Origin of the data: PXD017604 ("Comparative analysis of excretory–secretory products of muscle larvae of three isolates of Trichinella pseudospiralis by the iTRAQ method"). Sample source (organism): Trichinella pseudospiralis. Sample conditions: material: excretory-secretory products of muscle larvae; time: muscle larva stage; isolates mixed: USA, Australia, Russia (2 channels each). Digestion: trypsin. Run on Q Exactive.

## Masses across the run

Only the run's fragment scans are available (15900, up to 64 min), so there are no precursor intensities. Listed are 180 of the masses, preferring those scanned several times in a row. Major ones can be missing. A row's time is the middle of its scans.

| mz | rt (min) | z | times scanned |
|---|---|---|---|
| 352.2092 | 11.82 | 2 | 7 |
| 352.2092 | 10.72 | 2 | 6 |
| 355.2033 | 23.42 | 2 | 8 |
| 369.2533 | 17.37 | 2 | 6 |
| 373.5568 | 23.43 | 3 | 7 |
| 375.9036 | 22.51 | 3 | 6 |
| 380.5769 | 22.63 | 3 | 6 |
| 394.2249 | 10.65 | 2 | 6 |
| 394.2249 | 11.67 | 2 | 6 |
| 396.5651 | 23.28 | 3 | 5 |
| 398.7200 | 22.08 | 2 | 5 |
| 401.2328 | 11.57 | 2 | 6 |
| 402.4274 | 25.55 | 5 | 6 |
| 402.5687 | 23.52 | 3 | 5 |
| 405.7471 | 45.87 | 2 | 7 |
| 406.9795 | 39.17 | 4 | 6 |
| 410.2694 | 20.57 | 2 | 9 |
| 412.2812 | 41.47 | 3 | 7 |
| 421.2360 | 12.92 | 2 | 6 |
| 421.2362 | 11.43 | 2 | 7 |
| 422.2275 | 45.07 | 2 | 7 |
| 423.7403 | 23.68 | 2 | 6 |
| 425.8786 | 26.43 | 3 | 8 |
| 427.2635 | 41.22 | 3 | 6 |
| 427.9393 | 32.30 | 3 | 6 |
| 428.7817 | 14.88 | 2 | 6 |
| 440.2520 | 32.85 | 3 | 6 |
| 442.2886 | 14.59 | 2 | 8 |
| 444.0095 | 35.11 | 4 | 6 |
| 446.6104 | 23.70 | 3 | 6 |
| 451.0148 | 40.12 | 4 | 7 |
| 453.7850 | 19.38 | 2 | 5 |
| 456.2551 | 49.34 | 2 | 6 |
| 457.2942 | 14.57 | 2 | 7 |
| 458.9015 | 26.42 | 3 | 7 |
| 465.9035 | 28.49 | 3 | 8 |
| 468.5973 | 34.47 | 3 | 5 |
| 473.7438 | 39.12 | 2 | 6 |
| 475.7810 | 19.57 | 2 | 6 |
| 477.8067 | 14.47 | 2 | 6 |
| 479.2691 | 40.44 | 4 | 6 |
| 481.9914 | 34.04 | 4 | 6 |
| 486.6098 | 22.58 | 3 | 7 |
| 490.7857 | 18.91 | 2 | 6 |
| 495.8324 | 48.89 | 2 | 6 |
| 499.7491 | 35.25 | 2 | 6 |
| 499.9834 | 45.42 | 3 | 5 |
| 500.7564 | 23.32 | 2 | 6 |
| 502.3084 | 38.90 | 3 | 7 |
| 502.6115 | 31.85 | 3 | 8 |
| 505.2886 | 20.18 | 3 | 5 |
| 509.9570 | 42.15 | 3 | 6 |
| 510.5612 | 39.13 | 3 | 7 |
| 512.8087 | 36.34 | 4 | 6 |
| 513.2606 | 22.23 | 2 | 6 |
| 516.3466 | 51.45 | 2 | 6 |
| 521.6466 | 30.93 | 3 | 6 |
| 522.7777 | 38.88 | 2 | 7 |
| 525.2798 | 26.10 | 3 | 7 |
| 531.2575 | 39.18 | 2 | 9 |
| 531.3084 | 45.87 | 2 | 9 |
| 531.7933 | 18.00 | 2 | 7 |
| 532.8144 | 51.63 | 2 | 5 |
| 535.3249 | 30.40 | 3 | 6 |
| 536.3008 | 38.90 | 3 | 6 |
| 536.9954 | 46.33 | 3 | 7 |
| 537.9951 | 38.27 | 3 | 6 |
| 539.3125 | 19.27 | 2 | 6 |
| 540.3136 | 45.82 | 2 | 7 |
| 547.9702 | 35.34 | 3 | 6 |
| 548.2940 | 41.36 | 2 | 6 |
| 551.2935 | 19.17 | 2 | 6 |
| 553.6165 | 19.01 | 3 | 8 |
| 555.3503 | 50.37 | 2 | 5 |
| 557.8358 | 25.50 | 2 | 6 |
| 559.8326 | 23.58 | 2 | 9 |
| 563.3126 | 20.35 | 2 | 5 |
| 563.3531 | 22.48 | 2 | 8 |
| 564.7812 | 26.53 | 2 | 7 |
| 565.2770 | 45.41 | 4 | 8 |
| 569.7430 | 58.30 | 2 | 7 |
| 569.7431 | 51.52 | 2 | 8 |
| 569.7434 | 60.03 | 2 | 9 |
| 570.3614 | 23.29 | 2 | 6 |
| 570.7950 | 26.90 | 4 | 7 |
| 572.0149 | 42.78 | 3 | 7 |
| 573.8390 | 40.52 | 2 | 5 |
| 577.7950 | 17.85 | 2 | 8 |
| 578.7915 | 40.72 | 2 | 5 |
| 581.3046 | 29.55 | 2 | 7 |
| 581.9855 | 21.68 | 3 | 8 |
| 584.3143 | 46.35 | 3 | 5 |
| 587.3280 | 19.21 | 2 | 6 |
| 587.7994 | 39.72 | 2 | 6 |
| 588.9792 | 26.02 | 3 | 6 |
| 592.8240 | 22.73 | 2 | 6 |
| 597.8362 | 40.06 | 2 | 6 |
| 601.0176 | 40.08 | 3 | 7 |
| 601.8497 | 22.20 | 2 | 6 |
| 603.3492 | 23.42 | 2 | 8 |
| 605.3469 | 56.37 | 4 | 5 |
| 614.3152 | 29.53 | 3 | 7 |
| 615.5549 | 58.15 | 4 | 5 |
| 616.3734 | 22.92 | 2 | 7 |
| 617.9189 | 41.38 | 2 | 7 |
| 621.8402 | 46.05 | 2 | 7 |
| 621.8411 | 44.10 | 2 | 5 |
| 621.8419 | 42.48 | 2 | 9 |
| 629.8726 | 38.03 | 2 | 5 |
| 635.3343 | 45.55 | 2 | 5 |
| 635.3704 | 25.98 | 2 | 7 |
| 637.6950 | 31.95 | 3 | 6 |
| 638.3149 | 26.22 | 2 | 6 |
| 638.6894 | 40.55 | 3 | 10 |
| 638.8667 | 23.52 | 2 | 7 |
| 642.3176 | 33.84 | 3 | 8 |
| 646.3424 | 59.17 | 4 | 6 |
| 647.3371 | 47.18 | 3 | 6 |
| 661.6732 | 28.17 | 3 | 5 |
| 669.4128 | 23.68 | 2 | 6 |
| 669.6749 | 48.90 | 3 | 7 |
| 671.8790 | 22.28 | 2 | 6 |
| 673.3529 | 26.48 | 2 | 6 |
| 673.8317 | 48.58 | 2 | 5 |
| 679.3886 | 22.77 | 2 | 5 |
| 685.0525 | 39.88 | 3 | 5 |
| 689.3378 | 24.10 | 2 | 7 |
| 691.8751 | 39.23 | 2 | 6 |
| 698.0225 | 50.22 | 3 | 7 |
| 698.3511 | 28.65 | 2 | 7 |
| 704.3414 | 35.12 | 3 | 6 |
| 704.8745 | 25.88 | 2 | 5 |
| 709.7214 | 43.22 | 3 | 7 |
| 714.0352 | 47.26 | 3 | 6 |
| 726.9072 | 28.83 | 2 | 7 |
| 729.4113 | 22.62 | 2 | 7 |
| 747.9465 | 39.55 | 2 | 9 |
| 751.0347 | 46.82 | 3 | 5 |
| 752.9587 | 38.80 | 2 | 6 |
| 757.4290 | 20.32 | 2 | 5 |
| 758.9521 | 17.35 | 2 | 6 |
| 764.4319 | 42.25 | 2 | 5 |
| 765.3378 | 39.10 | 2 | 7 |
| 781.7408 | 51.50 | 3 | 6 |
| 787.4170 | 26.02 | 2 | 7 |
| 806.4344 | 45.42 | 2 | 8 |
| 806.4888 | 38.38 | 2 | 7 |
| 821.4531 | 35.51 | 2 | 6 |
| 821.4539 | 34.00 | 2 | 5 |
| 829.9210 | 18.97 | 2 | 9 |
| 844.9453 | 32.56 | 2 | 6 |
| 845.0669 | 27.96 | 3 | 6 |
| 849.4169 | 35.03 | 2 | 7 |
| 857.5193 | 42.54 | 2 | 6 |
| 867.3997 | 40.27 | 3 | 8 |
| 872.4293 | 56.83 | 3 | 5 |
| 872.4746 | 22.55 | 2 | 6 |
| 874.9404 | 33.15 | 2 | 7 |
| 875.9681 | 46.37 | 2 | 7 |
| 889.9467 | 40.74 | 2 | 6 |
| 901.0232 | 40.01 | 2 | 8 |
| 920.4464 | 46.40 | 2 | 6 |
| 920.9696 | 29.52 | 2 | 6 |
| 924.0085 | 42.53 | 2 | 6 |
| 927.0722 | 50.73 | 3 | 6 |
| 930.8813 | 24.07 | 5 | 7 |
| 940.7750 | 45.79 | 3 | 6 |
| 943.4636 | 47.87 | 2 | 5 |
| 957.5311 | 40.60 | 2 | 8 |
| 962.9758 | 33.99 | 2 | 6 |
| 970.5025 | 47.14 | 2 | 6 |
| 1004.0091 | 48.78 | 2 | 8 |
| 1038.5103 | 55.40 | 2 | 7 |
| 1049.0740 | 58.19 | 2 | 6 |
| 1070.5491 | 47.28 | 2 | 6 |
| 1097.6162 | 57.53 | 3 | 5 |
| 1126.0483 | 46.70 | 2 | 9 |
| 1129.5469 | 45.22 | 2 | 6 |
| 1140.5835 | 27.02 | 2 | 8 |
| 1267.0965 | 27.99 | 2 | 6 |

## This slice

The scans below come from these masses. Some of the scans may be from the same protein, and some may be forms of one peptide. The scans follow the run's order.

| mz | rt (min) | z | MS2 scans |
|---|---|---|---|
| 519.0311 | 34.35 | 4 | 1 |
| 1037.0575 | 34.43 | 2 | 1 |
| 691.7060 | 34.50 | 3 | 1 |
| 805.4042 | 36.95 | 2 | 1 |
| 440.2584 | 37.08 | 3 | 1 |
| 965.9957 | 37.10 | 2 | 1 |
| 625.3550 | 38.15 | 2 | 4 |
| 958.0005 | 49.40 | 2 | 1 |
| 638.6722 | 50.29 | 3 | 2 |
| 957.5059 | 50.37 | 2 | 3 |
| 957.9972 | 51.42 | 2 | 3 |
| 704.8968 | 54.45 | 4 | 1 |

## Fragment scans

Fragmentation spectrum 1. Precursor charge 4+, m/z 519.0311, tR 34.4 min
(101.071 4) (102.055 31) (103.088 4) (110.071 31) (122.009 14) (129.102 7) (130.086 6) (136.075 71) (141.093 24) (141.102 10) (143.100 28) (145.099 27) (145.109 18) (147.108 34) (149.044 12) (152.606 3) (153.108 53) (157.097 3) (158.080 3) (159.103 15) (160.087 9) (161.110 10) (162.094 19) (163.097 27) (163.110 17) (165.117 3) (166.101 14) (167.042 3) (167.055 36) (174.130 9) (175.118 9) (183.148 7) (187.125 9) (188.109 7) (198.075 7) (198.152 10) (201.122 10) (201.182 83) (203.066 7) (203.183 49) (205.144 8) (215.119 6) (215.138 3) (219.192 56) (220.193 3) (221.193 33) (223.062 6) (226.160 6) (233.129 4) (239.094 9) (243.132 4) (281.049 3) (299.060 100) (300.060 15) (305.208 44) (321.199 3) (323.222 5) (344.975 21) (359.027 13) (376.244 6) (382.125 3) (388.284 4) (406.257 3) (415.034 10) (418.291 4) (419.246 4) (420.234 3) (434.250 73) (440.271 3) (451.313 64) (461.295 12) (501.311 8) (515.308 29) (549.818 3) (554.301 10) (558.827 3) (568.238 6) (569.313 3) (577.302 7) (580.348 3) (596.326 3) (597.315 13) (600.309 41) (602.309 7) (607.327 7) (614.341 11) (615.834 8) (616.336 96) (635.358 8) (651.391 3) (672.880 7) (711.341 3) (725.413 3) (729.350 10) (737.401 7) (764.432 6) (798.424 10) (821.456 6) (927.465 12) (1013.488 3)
Peptide: (itraq8)-EYK(itraq8)SDLEC(mmts)K(itraq8), high
Assigned peaks:
ion	m/z
y1	451.31
y1++	226.16
y2	600.31
y3	729.35
b1	434.25
b2	597.32
b3++	515.31
b4++	558.83
b5++	616.34
b6++	672.88
b7++	737.40
y3-H2O	711.34
b4-H2O++	549.82
b5-H2O++	607.33
a1	406.26
a2	569.31
int. K(itraq8)SD	635.36
int. YK(itraq8)SD	798.42
E immonium	102.06
Y immonium	136.08
whole tag	305.21

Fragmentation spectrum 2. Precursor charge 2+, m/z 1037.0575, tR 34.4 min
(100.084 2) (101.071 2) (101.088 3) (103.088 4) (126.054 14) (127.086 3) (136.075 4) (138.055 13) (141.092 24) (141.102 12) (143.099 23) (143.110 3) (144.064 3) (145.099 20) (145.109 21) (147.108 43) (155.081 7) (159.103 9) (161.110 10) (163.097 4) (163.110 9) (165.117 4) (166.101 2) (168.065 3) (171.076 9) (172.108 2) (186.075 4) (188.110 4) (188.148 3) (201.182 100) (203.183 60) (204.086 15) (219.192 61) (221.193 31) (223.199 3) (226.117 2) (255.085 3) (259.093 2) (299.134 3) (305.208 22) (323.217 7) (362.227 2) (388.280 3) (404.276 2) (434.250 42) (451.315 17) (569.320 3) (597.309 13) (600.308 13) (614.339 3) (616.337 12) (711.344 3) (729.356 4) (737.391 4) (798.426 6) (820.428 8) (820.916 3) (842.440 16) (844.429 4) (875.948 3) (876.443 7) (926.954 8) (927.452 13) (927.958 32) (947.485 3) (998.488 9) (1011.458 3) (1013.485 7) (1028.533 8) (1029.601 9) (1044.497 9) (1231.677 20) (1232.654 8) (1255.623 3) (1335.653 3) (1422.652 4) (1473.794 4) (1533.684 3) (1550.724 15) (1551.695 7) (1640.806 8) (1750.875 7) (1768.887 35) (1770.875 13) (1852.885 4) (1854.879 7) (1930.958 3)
The same neutral mass as scan 1, at another charge and at about the same time. Recurring here: scan 1's b1, b2, b5++, b7++, y1, y2 and y3.
Peptide: (itraq8)-EYK(itraq8)SDLEC(mmts)K(itraq8), high
Assigned peaks:
ion	m/z
y1	451.32
y2	600.31
y3	729.36
y4	842.44
y6	1044.50
y8++	820.43
b1	434.25
b2	597.31
b3	1029.60
b5	1231.68
b5++	616.34
b7	1473.79
b7++	737.39
y3-H2O	711.34
a2	569.32
prec-NH3++	1028.53
Y immonium	136.08
whole tag	305.21

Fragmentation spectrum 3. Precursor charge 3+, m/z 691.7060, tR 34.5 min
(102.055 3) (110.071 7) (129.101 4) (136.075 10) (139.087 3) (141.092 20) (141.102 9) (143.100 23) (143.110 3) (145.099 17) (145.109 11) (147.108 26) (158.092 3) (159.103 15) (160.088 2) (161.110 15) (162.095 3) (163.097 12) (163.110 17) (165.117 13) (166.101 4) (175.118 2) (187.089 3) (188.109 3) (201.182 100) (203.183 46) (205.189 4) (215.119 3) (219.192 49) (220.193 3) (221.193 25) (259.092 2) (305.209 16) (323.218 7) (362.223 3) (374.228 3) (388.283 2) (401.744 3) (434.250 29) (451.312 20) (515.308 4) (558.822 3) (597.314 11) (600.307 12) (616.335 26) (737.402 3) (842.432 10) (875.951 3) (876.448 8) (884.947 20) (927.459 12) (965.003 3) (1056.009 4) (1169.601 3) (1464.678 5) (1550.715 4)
Same neutral mass as scan 1, at another charge and at about the same time. Shared peaks include scan 1's b1, b2, b3++, b4++, b5++, b7++, y1 and y2.
Peptide: (itraq8)-EYK(itraq8)SDLEC(mmts)K(itraq8), high
Assigned peaks:
ion	m/z
y1	451.31
y2	600.31
y4	842.43
b1	434.25
b2	597.31
b3++	515.31
b4++	558.82
b5++	616.34
b7++	737.40
E immonium	102.06
Y immonium	136.08
whole tag	305.21

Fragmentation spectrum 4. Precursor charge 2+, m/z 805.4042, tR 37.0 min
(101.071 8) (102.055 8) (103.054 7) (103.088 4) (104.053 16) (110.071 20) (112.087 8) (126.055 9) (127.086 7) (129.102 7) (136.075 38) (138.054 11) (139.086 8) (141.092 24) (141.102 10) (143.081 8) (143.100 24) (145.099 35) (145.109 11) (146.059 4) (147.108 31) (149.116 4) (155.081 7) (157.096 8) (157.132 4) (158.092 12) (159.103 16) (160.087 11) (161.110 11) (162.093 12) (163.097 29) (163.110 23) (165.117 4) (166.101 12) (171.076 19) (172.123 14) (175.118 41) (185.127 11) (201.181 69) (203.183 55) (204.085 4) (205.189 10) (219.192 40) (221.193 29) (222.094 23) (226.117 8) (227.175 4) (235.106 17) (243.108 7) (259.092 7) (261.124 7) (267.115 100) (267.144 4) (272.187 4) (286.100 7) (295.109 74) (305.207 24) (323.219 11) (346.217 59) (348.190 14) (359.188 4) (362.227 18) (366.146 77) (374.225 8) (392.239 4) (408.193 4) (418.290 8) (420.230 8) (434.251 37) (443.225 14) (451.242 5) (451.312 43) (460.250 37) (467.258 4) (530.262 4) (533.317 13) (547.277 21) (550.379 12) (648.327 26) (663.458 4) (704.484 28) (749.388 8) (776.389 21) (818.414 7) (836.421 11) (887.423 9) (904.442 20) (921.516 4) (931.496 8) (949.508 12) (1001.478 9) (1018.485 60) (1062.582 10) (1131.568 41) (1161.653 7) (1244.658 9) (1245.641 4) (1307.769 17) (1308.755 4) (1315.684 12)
Peptide: MYALLNQQTSPSTR, high
Assigned peaks:
ion	m/z
y1	175.12
y4	460.25
y5	547.28
y6	648.33
y7	776.39
y8	904.44
y9	1018.49
y10	1131.57
y11	1244.66
y12	1315.68
b2	295.11
b3	366.15
y1-NH3	158.09
y4-NH3	443.23
y8-NH3	887.42
a2	267.12
int. YAL	348.19
Q immonium	101.07
M immonium	104.05
R-NH3 immonium	112.09
Y immonium	136.08

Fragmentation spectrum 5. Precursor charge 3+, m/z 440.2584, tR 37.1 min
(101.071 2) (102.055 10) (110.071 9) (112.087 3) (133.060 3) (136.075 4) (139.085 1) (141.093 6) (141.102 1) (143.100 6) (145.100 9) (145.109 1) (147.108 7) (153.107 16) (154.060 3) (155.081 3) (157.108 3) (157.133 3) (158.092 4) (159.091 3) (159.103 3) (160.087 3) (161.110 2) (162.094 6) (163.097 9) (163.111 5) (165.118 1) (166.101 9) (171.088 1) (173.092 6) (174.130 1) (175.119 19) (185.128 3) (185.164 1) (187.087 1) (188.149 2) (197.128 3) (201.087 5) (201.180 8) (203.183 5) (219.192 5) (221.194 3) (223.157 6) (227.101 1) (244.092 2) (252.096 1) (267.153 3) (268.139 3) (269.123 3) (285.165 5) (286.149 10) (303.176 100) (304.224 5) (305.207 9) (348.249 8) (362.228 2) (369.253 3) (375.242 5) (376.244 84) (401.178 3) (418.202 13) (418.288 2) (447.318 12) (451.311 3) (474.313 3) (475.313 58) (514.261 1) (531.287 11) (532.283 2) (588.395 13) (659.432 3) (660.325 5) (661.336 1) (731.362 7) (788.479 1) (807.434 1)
Peptide: (itraq8)-AVIAELDQR, high
Assigned peaks:
ion	m/z
y1	175.12
y2	303.18
y3	418.20
y4	531.29
y5	660.33
y6	731.36
b1	376.24
b2	475.31
b3	588.40
b4	659.43
b5	788.48
y1-H2O	157.11
y1-NH3	158.09
y2-H2O	285.17
y2-NH3	286.15
y3-NH3	401.18
y4-NH3	514.26
a1	348.25
a2	447.32
int. IA-CO	157.13
int. AE-CO	173.09
int. IA	185.13
int. AE	201.09
int. DQ	244.09
Q immonium	101.07
E immonium	102.06
R-NH3 immonium	112.09

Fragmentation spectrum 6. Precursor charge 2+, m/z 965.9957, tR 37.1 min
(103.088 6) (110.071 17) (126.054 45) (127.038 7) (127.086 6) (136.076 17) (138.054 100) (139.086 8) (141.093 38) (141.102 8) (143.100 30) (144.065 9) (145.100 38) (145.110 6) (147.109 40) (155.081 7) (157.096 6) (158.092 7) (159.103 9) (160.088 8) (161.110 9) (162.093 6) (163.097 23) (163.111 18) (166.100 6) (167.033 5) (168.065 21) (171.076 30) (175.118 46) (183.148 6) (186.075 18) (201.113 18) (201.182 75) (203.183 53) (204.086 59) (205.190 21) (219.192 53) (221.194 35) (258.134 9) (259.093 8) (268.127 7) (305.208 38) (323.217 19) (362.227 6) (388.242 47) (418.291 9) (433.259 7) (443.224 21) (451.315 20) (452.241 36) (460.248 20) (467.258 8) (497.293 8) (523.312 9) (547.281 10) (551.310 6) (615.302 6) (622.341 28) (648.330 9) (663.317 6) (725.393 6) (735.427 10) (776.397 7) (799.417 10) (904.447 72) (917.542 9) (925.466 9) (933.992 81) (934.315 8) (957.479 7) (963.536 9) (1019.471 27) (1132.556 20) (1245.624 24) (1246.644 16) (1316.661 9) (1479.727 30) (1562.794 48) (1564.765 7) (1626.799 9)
Relative to scan 4, the neutral mass is about 321.18 Da heavier. Recurring here: that scan's y1, y4, y5, y6, y7 and y8.
Peptide: (itraq8)-M(ox)YALLN(deam)QQTSPSTR, fairly high
Assigned peaks:
ion	m/z
y1	175.12
y4	460.25
y5	547.28
y6	648.33
y7	776.40
y8	904.45
y9	1019.47
y10	1132.56
y11	1245.62
y12	1316.66
y13	1479.73
b1	452.24
b2	615.30
b4	799.42
y1-NH3	158.09
y4-NH3	443.22
b2-CH4SO	551.31
b4-CH4SO	735.43
b6-CH4SO	963.54
prec-CH4SO++	933.99
prec-NH3++	957.48
Y immonium	136.08

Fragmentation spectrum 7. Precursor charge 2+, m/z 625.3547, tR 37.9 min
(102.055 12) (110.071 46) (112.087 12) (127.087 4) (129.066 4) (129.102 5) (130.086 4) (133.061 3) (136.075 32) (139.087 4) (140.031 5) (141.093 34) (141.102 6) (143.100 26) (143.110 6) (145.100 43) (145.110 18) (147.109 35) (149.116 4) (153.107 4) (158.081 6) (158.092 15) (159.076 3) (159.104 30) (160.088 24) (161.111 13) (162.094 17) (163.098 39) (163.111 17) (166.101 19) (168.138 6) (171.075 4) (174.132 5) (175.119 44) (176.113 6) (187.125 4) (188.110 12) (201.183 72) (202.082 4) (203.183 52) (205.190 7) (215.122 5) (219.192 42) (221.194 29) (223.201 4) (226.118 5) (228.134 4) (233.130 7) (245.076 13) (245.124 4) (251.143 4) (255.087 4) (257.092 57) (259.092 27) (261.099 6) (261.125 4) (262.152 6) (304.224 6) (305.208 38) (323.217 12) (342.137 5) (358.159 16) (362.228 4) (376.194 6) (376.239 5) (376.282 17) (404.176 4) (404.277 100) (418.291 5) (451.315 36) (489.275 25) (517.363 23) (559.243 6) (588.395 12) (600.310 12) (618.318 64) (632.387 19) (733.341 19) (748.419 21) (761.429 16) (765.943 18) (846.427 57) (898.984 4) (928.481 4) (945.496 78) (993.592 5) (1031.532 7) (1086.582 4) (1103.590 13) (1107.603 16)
Peptide: (itraq8)-VIDELNSR, high
Assigned peaks:
ion	m/z
y1	175.12
y2	262.15
y3	376.19
y4	489.28
y5	618.32
y6	733.34
y7	846.43
b1	404.28
b2	517.36
b3	632.39
b4	761.43
y1-NH3	158.09
y2-NH3	245.12
y5-H2O	600.31
a1	376.28
int. IDE	358.16
E immonium	102.06
R-NH3 immonium	112.09

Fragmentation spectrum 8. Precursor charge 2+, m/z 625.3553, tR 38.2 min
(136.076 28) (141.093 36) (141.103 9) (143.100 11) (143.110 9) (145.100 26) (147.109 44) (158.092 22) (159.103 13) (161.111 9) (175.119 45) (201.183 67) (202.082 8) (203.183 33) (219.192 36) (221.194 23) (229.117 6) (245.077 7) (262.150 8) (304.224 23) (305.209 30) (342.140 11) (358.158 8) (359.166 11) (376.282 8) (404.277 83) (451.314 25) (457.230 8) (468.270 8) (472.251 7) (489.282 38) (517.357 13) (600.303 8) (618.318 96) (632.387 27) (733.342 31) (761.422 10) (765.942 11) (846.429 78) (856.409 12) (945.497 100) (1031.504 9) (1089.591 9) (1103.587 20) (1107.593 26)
Same precursor as scan 7 and at about the same time. The peaks in common include that scan's b3, b4, y1, y2, y4, y5, y6 and y7.
Peptide: (itraq8)-VIDELNSR, high
Assigned peaks:
ion	m/z
y1	175.12
y2	262.15
y4	489.28
y5	618.32
y6	733.34
y7	846.43
b1	404.28
b2	517.36
b3	632.39
b4	761.42
y1-NH3	158.09
y3-NH3	359.17
y4-NH3	472.25
y5-H2O	600.30
a1	376.28
int. NS	202.08
int. ID	229.12
int. DE	245.08
int. IDE	358.16
whole tag	305.21

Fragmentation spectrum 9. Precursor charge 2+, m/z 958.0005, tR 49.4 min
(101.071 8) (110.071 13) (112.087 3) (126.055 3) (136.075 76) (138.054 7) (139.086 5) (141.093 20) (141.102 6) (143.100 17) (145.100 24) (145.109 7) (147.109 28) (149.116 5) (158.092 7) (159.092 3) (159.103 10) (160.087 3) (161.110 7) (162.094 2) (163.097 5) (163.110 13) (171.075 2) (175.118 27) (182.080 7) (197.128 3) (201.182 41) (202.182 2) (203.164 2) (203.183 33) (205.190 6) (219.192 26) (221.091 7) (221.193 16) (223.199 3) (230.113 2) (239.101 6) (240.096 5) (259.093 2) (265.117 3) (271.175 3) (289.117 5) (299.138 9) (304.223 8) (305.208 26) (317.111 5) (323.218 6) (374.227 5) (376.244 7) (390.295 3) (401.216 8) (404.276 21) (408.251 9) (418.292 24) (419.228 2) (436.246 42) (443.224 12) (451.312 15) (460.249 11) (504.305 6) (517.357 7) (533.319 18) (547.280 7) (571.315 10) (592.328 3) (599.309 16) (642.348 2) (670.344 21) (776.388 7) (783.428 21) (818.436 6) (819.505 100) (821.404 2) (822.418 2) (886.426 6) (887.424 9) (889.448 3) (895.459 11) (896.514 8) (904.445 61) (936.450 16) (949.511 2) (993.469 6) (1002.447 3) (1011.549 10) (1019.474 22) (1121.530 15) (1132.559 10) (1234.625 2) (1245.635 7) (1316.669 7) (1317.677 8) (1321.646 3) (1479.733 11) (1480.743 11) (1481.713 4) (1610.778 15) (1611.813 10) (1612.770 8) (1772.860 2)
Relative to scan 6, this peptide measures about 15.99 Da lighter. Shared peaks include that scan's y5, y7, y8, y9, y10, y11, y12 and y13. Moved by the same mass: scan 6's b1 to 436.25, b2 to 599.31, b4 to 783.43.
Peptide: (itraq8)-MYALLN(deam)QQTSPSTR, high
Assigned peaks:
ion	m/z
y1	175.12
y4	460.25
y5	547.28
y7	776.39
y8	904.45
y9	1019.47
y10	1132.56
y11	1245.64
y12	1316.67
y13	1479.73
b1	436.25
b2	599.31
b3	670.34
b4	783.43
b5	896.51
b6	1011.55
y1-NH3	158.09
y4-NH3	443.22
y8-H2O	886.43
y8-NH3	887.42
y9-NH3	1002.45
a1	408.25
a2	571.32
a3	642.35
Q immonium	101.07
R-NH3 immonium	112.09
Y immonium	136.08
whole tag	305.21
y12 isotope	1317.68
y13 isotope	1480.74

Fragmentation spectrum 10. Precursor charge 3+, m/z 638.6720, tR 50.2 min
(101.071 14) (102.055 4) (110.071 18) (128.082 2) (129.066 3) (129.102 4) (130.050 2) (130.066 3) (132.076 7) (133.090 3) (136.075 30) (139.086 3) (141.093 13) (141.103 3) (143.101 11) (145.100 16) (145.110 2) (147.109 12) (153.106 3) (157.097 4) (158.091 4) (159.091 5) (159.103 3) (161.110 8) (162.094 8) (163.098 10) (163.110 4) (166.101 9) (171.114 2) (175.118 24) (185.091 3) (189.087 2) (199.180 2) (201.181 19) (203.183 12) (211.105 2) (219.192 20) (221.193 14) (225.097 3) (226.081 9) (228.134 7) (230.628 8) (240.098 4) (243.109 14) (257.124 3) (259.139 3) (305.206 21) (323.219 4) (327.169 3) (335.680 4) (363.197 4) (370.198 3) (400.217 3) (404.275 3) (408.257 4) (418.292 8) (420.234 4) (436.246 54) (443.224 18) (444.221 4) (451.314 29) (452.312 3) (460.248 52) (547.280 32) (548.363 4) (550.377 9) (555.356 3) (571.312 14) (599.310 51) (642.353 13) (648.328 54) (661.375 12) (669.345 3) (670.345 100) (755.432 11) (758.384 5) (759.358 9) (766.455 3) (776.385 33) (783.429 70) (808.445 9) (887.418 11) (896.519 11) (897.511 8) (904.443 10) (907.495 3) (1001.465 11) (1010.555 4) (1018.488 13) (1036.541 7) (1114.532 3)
Against scan 4, the neutral mass is about 304.20 Da heavier. Recurring here: scan 4's y1, y4, y5, y6, y7, y8 and y9. Moved by the same mass: scan 4's b2 to 599.31, b3 to 670.35.
Peptide: (itraq8)-MYALLNQQTSPSTR, high
Assigned peaks:
ion	m/z
y1	175.12
y3	363.20
y4	460.25
y4++	230.63
y5	547.28
y6	648.33
y7	776.39
y8	904.44
y9	1018.49
b1	436.25
b2	599.31
b3	670.35
b4	783.43
b5	896.52
b6	1010.56
y1-NH3	158.09
y2-NH3	259.14
y4-NH3	443.22
y7-H2O	758.38
y7-NH3	759.36
y8-NH3	887.42
y9-NH3	1001.47
y10-NH3	1114.53
a1	408.26
a2	571.31
a3	642.35
int. SP-CO	157.10
int. SP	185.09
int. TS	189.09
int. LN	228.13
int. NQ	243.11
int. QQ	257.12
Q immonium	101.07
Y immonium	136.08

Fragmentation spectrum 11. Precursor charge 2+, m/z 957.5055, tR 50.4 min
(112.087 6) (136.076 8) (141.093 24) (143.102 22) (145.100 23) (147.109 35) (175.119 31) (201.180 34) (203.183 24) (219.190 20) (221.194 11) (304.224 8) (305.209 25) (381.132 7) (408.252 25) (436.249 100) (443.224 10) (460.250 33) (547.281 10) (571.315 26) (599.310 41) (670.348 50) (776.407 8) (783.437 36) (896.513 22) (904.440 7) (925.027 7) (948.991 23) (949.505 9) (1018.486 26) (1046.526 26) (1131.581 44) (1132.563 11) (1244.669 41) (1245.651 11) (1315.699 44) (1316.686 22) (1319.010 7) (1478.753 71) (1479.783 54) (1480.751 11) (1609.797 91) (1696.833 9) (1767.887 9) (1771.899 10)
Same neutral mass as scan 10, in a different charge state and at about the same time. Shared peaks include scan 10's b3, b4, b5, y1, y4, y5, y8 and y9.
Peptide: (itraq8)-MYALLNQQTSPSTR, high
Assigned peaks:
ion	m/z
y1	175.12
y4	460.25
y5	547.28
y8	904.44
y9	1018.49
y10	1131.58
y11	1244.67
y12	1315.70
y13	1478.75
b1	436.25
b2	599.31
b3	670.35
b4	783.44
b5	896.51
y4-NH3	443.22
a1	408.25
a2	571.32
prec-NH3++	948.99
R-NH3 immonium	112.09
Y immonium	136.08
whole tag	305.21

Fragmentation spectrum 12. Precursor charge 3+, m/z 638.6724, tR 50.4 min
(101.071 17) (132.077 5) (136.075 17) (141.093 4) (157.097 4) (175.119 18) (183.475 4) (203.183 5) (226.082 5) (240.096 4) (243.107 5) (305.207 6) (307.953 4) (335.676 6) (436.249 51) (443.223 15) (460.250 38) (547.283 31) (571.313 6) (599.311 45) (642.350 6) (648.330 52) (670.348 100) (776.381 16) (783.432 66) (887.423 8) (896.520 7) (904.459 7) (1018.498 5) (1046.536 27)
Same neutral mass as scan 11, in a different charge state and at about the same time. Recurring here: that scan's b3, b4, b5, y1, y4, y5, y8 and y9.
Peptide: (itraq8)-MYALLNQQTSPSTR, high
Assigned peaks:
ion	m/z
y1	175.12
y4	460.25
y5	547.28
y6	648.33
y7	776.38
y8	904.46
y9	1018.50
b1	436.25
b2	599.31
b3	670.35
b4	783.43
b5	896.52
y4-NH3	443.22
y8-NH3	887.42
a2	571.31
a3	642.35
int. NQ	243.11
Q immonium	101.07
Y immonium	136.08

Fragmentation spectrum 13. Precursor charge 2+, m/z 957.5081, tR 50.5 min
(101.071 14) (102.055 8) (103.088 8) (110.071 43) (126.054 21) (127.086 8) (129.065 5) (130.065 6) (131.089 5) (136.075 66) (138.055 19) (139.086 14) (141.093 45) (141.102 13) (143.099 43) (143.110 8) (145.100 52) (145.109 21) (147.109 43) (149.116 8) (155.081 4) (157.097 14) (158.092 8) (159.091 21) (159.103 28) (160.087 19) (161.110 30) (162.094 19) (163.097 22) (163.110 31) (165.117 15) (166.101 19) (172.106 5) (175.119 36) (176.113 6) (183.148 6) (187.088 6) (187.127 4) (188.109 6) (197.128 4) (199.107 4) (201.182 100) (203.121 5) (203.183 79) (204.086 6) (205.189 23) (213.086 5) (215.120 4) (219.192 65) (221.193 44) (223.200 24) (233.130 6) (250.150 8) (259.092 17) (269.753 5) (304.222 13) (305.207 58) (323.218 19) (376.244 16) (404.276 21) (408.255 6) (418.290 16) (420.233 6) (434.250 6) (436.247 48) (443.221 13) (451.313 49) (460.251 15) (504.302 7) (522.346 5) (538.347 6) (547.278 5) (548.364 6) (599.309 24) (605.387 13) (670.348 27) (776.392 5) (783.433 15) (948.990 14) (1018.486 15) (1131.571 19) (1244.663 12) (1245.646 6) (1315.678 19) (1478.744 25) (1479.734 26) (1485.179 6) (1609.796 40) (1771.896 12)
The same precursor as scan 11 and at about the same time. Recurring here: that scan's y1, y4, y5, y9, y10, y11, y12 and y13.
Peptide: (itraq8)-MYALLNQQTSPSTR, high
Assigned peaks:
ion	m/z
y1	175.12
y4	460.25
y5	547.28
y7	776.39
y9	1018.49
y10	1131.57
y11	1244.66
y12	1315.68
y13	1478.74
b1	436.25
b2	599.31
b3	670.35
b4	783.43
y1-NH3	158.09
y4-NH3	443.22
a1	408.26
prec-NH3++	948.99
Q immonium	101.07
Y immonium	136.08

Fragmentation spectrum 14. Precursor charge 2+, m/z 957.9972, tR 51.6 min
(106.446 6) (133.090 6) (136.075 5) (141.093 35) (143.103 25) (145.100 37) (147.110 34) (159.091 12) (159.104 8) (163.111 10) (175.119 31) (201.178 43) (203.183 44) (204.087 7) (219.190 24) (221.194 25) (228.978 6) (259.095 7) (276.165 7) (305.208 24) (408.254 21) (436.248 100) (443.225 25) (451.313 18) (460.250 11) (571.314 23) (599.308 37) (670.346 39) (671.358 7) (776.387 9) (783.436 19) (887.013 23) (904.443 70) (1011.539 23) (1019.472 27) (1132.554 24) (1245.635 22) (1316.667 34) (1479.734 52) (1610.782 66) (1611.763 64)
Same precursor as scan 9, but 2 min later. Recurring here: that scan's y4, y7, y8, y9, y10, y11, y12 and y13.
Peptide: (itraq8)-MYALLN(deam)QQTSPSTR, high
Assigned peaks:
ion	m/z
y1	175.12
y2	276.17
y4	460.25
y7	776.39
y8	904.44
y9	1019.47
y10	1132.55
y11	1245.64
y12	1316.67
y13	1479.73
b1	436.25
b2	599.31
b3	670.35
b4	783.44
b6	1011.54
y4-NH3	443.23
a1	408.25
a2	571.31
Y immonium	136.08
whole tag	305.21

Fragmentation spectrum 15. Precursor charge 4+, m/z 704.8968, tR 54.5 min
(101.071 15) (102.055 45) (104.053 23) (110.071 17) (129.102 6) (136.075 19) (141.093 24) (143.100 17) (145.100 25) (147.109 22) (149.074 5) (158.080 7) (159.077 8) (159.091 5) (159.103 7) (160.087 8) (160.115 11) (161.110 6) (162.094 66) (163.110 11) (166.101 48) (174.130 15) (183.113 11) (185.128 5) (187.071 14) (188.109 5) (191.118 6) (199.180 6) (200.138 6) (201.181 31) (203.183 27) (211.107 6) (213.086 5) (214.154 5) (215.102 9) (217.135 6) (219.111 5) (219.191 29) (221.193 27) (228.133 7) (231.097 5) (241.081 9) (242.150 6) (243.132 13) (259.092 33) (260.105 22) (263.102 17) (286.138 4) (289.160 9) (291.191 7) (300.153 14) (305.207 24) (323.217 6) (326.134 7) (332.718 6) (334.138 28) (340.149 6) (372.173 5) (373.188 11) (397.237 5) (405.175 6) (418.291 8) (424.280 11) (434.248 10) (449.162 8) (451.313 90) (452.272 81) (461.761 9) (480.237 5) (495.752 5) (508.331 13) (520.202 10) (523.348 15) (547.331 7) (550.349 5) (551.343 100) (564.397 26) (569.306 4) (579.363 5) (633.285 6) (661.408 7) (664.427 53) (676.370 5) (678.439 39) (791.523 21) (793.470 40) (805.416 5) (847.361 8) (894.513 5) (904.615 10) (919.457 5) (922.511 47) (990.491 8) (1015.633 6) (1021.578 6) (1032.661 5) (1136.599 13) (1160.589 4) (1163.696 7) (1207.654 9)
Peptide: (itraq8)-FVIEEVDAFDALMQLLNLK(itraq8), high
Assigned peaks:
ion	m/z
y1	451.31
y2	564.40
y3	678.44
y4	791.52
y5	904.62
y6	1032.66
y7	1163.70
b1	452.27
b2	551.34
b3	664.43
b4	793.47
b5	922.51
b6	1021.58
b7	1136.60
y3-NH3	661.41
y6-NH3	1015.63
a1	424.28
a2	523.35
a5	894.51
int. VDA	286.14
int. DAL	300.15
int. DAF	334.14
int. IEE	372.17
int. LMQ	373.19
int. AFDA	405.18
int. DAFD	449.16
Q immonium	101.07
E immonium	102.06
M immonium	104.05

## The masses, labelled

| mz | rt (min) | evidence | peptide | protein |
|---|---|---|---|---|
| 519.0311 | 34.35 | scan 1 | (itraq8)-EYK(itraq8)SDLEC(mmts)K(itraq8) | Uncharacterized protein (A0A0V1H1P3) |
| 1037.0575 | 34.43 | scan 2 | (itraq8)-EYK(itraq8)SDLEC(mmts)K(itraq8) | Uncharacterized protein (A0A0V1H1P3) |
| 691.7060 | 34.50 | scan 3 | (itraq8)-EYK(itraq8)SDLEC(mmts)K(itraq8) | Uncharacterized protein (A0A0V1H1P3) |
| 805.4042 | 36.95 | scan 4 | MYALLNQQTSPSTR | Ces1e |
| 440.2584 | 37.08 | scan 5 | (itraq8)-AVIAELDQR | Uncharacterized protein (A0A0V1H1P3) |
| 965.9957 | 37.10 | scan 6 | (itraq8)-M(ox)YALLN(deam)QQTSPSTR | Ces1e |
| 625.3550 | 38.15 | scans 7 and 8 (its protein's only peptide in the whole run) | (itraq8)-VIDELNSR | Uncharacterized protein (A0A0V1KGL8) (rests on one peptide) |
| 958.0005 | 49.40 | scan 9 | (itraq8)-MYALLN(deam)QQTSPSTR | Ces1e |
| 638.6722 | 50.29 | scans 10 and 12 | (itraq8)-MYALLNQQTSPSTR | Ces1e |
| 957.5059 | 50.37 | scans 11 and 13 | (itraq8)-MYALLNQQTSPSTR | Ces1e |
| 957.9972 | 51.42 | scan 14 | (itraq8)-MYALLN(deam)QQTSPSTR | Ces1e |
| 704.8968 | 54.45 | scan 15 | (itraq8)-FVIEEVDAFDALMQLLNLK(itraq8) | Ces1e |

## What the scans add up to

- Scans 1, 2, 3 and 5: 2 peptides of Uncharacterized protein (T4B_3, A0A0V1H1P3). These scans cover residues 54-62 and 92-100 of its 155 residues.
- Scans 4, 6, 9, 10, 11, 12, 13, 14 and 15: 2 peptides of Carboxylesterase 1E (Ces1e, A0A0V1EVD8). These scans cover residues 21-39 and 102-115 of its 823 residues.